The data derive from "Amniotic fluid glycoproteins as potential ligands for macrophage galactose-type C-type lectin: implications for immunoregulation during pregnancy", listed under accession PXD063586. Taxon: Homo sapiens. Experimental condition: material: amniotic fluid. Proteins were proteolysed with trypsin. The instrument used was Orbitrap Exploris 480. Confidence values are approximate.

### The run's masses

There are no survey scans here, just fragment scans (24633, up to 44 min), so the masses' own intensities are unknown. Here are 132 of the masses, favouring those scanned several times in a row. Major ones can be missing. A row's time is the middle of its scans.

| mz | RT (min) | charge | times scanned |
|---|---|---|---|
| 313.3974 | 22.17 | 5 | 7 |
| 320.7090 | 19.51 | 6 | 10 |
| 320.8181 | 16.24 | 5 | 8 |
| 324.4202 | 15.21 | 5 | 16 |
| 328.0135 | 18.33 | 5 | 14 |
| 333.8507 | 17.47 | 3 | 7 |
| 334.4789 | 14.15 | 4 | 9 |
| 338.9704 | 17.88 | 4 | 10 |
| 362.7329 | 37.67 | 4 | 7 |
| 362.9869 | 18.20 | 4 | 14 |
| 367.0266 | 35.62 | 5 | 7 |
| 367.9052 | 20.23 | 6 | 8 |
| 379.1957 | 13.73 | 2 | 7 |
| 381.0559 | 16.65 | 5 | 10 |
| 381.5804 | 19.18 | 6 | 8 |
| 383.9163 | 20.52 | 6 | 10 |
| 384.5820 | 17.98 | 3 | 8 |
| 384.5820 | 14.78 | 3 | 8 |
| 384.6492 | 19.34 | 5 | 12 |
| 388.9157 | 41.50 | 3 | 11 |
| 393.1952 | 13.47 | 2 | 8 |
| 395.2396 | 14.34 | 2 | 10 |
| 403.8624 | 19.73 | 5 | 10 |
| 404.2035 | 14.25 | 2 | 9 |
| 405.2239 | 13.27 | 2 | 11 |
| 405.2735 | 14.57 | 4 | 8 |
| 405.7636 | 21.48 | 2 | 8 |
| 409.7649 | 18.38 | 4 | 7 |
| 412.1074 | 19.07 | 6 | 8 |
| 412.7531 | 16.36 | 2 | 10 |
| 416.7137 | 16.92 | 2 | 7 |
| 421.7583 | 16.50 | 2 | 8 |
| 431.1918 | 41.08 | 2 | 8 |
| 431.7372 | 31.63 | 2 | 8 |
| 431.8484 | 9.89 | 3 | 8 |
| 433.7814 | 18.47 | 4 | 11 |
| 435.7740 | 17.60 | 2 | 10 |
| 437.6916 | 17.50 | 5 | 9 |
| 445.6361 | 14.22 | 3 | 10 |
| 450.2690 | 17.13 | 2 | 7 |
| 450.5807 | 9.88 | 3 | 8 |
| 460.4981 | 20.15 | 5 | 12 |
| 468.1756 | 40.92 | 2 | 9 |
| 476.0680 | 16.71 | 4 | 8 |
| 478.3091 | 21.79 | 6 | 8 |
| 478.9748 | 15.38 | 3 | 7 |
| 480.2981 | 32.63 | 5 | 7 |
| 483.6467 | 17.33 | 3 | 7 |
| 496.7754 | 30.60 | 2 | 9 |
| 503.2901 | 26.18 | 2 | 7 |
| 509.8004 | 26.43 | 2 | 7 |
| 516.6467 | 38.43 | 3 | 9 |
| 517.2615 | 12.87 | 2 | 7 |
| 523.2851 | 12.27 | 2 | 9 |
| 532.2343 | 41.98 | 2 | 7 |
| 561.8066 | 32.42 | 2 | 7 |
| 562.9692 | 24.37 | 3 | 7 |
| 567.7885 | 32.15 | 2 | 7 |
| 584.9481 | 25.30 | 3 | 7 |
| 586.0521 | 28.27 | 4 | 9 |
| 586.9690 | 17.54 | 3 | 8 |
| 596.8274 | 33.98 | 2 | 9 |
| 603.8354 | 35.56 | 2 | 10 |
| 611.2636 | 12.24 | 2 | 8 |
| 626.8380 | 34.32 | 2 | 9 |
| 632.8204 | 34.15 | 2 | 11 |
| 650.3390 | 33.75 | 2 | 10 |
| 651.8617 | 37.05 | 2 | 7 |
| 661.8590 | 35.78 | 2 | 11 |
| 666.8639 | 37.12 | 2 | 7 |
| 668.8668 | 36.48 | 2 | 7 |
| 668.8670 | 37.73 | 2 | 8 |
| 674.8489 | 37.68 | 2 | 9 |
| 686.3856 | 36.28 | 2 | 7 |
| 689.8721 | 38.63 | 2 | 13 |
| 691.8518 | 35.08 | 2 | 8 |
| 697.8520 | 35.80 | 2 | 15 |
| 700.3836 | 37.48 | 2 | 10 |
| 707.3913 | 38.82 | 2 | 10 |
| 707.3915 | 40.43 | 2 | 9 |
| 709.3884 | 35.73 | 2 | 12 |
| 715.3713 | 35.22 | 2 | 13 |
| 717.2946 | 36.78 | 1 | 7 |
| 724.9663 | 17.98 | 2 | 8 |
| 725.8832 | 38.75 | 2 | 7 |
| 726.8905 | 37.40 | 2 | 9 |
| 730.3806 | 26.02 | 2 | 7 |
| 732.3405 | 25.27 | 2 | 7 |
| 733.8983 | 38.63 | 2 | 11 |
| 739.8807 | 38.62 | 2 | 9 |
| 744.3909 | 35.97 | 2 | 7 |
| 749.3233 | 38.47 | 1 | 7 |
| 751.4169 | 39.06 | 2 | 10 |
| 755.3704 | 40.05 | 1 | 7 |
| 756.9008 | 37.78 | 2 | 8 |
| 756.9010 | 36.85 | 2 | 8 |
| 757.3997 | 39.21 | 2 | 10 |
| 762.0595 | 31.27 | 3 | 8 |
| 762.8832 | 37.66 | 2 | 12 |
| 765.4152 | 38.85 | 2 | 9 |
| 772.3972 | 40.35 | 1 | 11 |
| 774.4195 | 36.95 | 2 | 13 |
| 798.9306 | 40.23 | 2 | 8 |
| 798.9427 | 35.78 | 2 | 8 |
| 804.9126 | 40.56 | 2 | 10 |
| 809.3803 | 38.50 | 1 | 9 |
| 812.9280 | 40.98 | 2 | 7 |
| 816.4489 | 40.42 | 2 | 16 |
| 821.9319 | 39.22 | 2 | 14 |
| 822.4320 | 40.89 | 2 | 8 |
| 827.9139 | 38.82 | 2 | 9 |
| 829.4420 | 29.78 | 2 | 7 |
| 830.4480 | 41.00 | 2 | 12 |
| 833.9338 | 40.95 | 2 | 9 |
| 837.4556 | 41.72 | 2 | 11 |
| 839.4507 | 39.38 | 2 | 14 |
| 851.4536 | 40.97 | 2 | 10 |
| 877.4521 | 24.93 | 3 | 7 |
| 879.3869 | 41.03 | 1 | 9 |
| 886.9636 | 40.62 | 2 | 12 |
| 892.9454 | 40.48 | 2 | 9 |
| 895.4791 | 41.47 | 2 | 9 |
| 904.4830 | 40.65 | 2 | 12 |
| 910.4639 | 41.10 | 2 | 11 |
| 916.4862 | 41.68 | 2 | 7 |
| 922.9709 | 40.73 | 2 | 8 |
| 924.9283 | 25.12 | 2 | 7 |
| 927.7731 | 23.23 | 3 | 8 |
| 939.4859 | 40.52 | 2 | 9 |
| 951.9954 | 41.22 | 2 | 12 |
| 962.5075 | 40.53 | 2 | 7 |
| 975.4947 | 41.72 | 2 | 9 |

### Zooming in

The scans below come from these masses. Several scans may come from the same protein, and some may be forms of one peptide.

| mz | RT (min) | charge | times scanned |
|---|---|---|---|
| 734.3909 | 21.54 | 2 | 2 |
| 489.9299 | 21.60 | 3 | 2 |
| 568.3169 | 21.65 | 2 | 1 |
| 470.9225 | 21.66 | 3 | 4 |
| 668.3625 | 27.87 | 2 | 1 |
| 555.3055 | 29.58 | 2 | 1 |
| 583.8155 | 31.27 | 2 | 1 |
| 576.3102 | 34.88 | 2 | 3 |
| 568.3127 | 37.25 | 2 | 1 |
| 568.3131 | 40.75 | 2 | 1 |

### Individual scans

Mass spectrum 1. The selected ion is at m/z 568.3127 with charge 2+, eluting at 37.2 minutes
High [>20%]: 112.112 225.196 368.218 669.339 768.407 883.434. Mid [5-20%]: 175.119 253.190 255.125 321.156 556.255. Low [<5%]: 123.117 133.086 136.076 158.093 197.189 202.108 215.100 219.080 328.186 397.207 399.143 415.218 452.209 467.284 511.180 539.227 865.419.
Top candidate: [+26.0157]-LIDVISMYR
Assignment confidence: fairly high
Alternative assignments: nothing close
Source protein: Apolipoprotein B-100 (APOB, P04114)
Annotation: {"a1": 112.112, "imm(Y)": 136.076, "y1-17": 158.093, "y1": 175.119, "int DV": 215.100, "int SM": 219.080, "a2": 225.196, "b2": 253.190, "y2-17": 321.156, "int IDV": 328.186, "b3": 368.218, "int DVIS": 415.218, "b4": 467.284, "y4-17": 539.227, "y4": 556.255, "y5": 669.339, "y6": 768.407, "y7-18": 865.419, "y7": 883.434}

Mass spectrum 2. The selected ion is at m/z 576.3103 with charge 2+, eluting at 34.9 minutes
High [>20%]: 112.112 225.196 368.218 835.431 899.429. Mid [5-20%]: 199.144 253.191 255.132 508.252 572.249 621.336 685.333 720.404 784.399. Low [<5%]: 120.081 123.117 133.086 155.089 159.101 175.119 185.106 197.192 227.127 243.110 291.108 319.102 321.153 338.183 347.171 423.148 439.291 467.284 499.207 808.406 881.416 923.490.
Compared with scan 1, the neutral mass is about 16.00 Da heavier. Shared peaks include scan 1's b2, b3, b4 and y1. Shifted by that mass: scan 1's y4 to 572.249, y5 to 685.333, y6 to 784.399, y7 to 899.429.
Top candidate: [+26.0157]-LIDVISM[+15.9949]YR
Assignment confidence: fairly high
Alternative assignments: nothing close
Source protein: Apolipoprotein B-100 (APOB, P04114)
Annotation: {"a1": 112.112, "y1": 175.119, "a2": 225.196, "b2": 253.191, "y2-17": 321.153, "y2": 338.183, "b3": 368.218, "a4": 439.291, "b4": 467.284, "y4-64": 508.252, "y4": 572.249, "y5-64": 621.336, "y5": 685.333, "y6-64": 720.404, "y6": 784.399, "y7-64": 835.431, "y7-18": 881.416, "y7": 899.429}

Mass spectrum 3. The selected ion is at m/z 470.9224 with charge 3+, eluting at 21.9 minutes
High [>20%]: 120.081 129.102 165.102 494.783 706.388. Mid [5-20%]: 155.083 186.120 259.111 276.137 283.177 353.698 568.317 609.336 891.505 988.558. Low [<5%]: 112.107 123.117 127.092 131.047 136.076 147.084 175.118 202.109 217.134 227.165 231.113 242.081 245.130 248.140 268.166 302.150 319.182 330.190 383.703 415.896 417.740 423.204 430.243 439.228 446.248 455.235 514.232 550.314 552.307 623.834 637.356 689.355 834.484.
Top candidate: FQFPGKPGIYTR
Assignment confidence: high
Alternative assignments: nothing close
Source protein: Apolipoprotein B-100 (APOB, P04114)
Annotation: {"imm(F)": 120.081, "imm(Y)": 136.076, "int PG": 155.083, "y1": 175.118, "int FP-28": 217.134, "int FP": 245.130, "a2": 248.140, "b2-17": 259.111, "int PGI": 268.166, "b2": 276.137, "int PGK": 283.177, "int FPG": 302.150, "y9^3": 330.190, "y6^2": 353.698, "b3": 423.204, "int FPGK": 430.243, "y3": 439.228, "y9^2": 494.783, "y10^2": 568.317, "y5": 609.336, "y11-17^2": 623.834, "y6-17": 689.355, "y6": 706.388, "y7": 834.484, "y8": 891.505, "y9": 988.558}

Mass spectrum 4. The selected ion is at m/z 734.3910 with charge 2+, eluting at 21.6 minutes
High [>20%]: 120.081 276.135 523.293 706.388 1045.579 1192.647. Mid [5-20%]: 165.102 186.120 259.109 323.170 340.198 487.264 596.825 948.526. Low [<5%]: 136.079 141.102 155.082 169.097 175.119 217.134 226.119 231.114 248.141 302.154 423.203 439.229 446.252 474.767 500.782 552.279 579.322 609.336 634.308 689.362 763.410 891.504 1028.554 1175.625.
Compared with scan 3, this peptide measures about 57.02 Da heavier. Shared peaks include that scan's b2, b3, y1, y3, y5 and y6. Moved by the same mass, divided by the ion's charge: that scan's y7 to 891.504, y8 to 948.526, y9 to 1045.579, y9^2 to 523.293, y10^2 to 596.825.
Top candidate: FQFPGK[+57.0215]PGIYTR
Assignment confidence: medium
Alternative assignments: nothing close
Source protein: Apolipoprotein B-100 (APOB, P04114), if the peptide is right
Annotation: {"imm(F)": 120.081, "int PG": 155.082, "y1": 175.119, "a2": 248.141, "b2-17": 259.109, "b2": 276.135, "int PGK[+57.0215]": 340.198, "b3": 423.203, "y3": 439.229, "y7^2": 446.252, "y8^2": 474.767, "int FPGK[+57.0215]": 487.264, "y9^2": 523.293, "y10^2": 596.825, "y5": 609.336, "y6-17": 689.362, "y6": 706.388, "y7": 891.504, "y8": 948.526, "y9-17": 1028.554, "y9": 1045.579, "y10-17": 1175.625, "y10": 1192.647}

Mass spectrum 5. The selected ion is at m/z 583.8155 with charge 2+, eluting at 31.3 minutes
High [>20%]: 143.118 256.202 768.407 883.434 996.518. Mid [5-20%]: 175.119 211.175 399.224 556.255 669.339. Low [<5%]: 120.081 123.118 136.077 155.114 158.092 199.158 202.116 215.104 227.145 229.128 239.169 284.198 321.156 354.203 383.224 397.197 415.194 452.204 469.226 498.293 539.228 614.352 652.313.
Relative to scan 1, this peptide measures about 31.01 Da heavier. Shared peaks include that scan's y1, y4, y5, y6 and y7. Shifted by that mass: scan 1's b2 to 284.198, b3 to 399.224, b4 to 498.293.
Top candidate: [+57.0215]-LIDVISMYR
Assignment confidence: fairly high
Alternative assignments: nothing close
Source protein: Apolipoprotein B-100 (APOB, P04114)
Annotation: {"imm(Y)": 136.077, "a1": 143.118, "y1-17": 158.092, "y1": 175.119, "int DV": 215.104, "a2": 256.202, "b2": 284.198, "y2-17": 321.156, "b3": 399.224, "y3": 469.226, "b4": 498.293, "y4-17": 539.228, "y4": 556.255, "y5-17": 652.313, "y5": 669.339, "y6": 768.407, "y7": 883.434, "y8": 996.518}

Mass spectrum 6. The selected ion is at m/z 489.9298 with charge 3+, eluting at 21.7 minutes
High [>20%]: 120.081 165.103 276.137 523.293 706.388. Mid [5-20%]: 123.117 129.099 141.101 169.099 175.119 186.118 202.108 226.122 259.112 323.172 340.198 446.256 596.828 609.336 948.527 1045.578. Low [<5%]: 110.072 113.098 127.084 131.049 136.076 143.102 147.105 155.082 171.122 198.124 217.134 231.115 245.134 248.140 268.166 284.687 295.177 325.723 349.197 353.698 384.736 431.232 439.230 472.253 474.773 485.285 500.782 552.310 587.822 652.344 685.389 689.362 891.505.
Relative to scan 3, this peptide measures about 57.02 Da heavier. Recurring here: scan 3's b2, y1, y3, y5, y6 and y6^2. Shifted by that mass, divided by the ion's charge: scan 3's y7 to 891.505, y8 to 948.527, y9 to 1045.578, y9^2 to 523.293, y9^3 to 349.197.
Top candidate: FQFPGK[+57.0215]PGIYTR
Assignment confidence: fairly high
Alternative assignments: nothing close
Source protein: Apolipoprotein B-100 (APOB, P04114)
Annotation: {"imm(F)": 120.081, "imm(Y)": 136.076, "int PG": 155.082, "y1": 175.119, "a2": 248.140, "int PGI": 268.166, "b2": 276.137, "int PGK[+57.0215]": 340.198, "y9^3": 349.197, "y6^2": 353.698, "int PGIY": 431.232, "y3": 439.230, "y7^2": 446.256, "y9^2": 523.293, "y4": 552.310, "y10-18^2": 587.822, "y10^2": 596.828, "y5": 609.336, "y11-17^2": 652.344, "y6-17": 689.362, "y6": 706.388, "y7": 891.505, "y8": 948.527, "y9": 1045.578}

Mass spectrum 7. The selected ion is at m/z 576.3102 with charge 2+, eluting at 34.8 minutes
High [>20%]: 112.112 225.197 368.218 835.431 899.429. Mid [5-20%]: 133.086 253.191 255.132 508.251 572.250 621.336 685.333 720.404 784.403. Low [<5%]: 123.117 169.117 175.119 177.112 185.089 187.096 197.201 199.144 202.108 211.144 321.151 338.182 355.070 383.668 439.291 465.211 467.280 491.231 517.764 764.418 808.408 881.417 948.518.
Same precursor as scan 2 and at about the same time. The peaks in common include that scan's b2, b3, y1, y2, y4, y5, y6 and y7.
Top candidate: [+26.0157]-LIDVISM[+15.9949]YR
Assignment confidence: fairly high
Alternative assignments: nothing close
Source protein: Apolipoprotein B-100 (APOB, P04114)
Annotation: {"a1": 112.112, "y1": 175.119, "a2": 225.197, "b2": 253.191, "y2": 338.182, "b3": 368.218, "y4-64": 508.251, "y4": 572.250, "y5-64": 621.336, "y5": 685.333, "y6-64": 720.404, "y6": 784.403, "y7-64": 835.431, "y7-18": 881.417, "y7": 899.429, "y8-64": 948.518}

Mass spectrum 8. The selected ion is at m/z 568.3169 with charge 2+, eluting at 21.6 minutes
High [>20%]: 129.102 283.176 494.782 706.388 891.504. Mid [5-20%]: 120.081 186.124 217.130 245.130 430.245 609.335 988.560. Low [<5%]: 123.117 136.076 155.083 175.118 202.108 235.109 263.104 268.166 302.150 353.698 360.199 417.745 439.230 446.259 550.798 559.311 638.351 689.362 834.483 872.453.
Against scan 3, the neutral mass is about 275.13 Da lighter. Shared peaks include scan 3's y3, y5, y6, y6^2, y7, y8, y9 and y9^2.
Top candidate: FPGKPGIYTR
Assignment confidence: high
Alternative assignments: nothing close
Source protein: Apolipoprotein B-100 (APOB, P04114)
Annotation: {"imm(F)": 120.081, "imm(Y)": 136.076, "int PG": 155.083, "y1": 175.118, "int GK": 186.124, "b2": 245.130, "int PGI": 268.166, "int PGK": 283.176, "b3": 302.150, "y6^2": 353.698, "y7^2": 417.745, "b4": 430.245, "y3": 439.230, "y8^2": 446.259, "y9^2": 494.782, "parent-18^2": 559.311, "y5": 609.335, "y6-17": 689.362, "y6": 706.388, "y7": 834.483, "y8": 891.504, "y9": 988.560}

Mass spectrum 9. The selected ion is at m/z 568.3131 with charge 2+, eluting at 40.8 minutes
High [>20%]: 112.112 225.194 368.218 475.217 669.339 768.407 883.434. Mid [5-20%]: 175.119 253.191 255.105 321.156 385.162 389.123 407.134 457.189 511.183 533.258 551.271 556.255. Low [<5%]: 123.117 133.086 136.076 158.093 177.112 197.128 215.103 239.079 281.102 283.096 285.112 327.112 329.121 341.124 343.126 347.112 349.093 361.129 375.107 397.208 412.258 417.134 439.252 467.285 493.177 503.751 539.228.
Same precursor as scan 1, but 4 min later. The peaks in common include scan 1's b2, b3, b4, y1, y4, y5, y6 and y7.
Top candidate: [+26.0157]-LIDVISMYR
Assignment confidence: fairly high
Alternative assignments: nothing close
Source protein: Apolipoprotein B-100 (APOB, P04114)
Annotation: {"a1": 112.112, "imm(Y)": 136.076, "y1-17": 158.093, "y1": 175.119, "int DV": 215.103, "a2": 225.194, "b2": 253.191, "y2-17": 321.156, "b3": 368.218, "b4": 467.285, "y4-17": 539.228, "y4": 556.255, "y5": 669.339, "y6": 768.407, "y7": 883.434}

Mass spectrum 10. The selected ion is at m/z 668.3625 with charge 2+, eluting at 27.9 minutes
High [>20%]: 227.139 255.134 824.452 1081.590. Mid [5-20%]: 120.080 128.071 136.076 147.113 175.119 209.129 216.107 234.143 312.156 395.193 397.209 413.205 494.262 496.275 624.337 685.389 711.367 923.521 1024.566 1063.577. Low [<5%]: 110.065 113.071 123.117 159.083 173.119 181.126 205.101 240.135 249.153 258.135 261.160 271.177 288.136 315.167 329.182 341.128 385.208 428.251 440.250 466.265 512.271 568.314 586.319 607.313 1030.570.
Top candidate: [+26.0157]-EVGTVLSQVYSK
Assignment confidence: fairly high
Alternative assignments: nothing close
Source protein: Apolipoprotein B-100 (APOB, P04114)
Annotation: {"a1": 128.071, "imm(Y)": 136.076, "y1": 147.113, "a2": 227.139, "y2": 234.143, "b2": 255.134, "b3": 312.156, "int SQV": 315.167, "int LSQ": 329.182, "a4": 385.208, "b4-18": 395.193, "y3": 397.209, "b4": 413.205, "int VLSQ": 428.251, "b5-18": 494.262, "y4": 496.275, "b5": 512.271, "y5-17": 607.313, "y5": 624.337, "y6": 711.367, "y7": 824.452, "y8": 923.521, "y9": 1024.566, "y10-18": 1063.577, "y10": 1081.590}

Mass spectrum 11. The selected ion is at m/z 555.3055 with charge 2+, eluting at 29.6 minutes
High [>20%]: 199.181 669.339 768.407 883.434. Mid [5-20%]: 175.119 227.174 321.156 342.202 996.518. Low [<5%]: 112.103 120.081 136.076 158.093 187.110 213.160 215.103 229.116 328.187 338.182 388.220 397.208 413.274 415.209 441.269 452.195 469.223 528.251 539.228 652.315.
Relative to scan 5, the neutral mass is about 57.02 Da lighter. Recurring here: that scan's y1, y3, y5, y6, y7 and y8. Shifted by that mass: that scan's b2 to 227.174, b3 to 342.202, b4 to 441.269.
Top candidate: LIDVISMYR
Assignment confidence: high
Alternative assignments: nothing close
Source protein: Apolipoprotein B-100 (APOB, P04114)
Annotation: {"imm(Y)": 136.076, "y1-17": 158.093, "y1": 175.119, "int DV-28": 187.110, "a2": 199.181, "int VI": 213.160, "int DV": 215.103, "b2": 227.174, "y2-17": 321.156, "int IDV": 328.187, "y2": 338.182, "b3": 342.202, "a4": 413.274, "b4": 441.269, "y3-17": 452.195, "y3": 469.223, "y4-17": 539.228, "y5-17": 652.315, "y5": 669.339, "y6": 768.407, "y7": 883.434, "y8": 996.518}

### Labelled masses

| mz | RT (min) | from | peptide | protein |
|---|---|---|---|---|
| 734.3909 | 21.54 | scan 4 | FQFPGK[+57.0215]PGIYTR (uncertain) | APOB, if the peptide is right |
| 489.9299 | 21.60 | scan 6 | FQFPGK[+57.0215]PGIYTR | APOB |
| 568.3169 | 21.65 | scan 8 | FPGKPGIYTR | APOB |
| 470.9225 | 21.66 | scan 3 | FQFPGKPGIYTR | APOB |
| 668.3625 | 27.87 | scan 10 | [+26.0157]-EVGTVLSQVYSK | APOB |
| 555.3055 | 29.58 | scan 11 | LIDVISMYR | APOB |
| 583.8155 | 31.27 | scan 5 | [+57.0215]-LIDVISMYR | APOB |
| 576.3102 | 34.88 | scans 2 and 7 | [+26.0157]-LIDVISM[+15.9949]YR | APOB |
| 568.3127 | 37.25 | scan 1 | [+26.0157]-LIDVISMYR | APOB |
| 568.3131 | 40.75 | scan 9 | [+26.0157]-LIDVISMYR | APOB |

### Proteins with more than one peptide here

- Scans 1, 2, 3, 5, 6, 7, 8, 9, 10 and 11: 4 peptides of Apolipoprotein B-100 (APOB, P04114). These scans cover residues 4202-4213, 4223-4234 and 4262-4270 of its 4563 residues. Scan 4 may belong here too.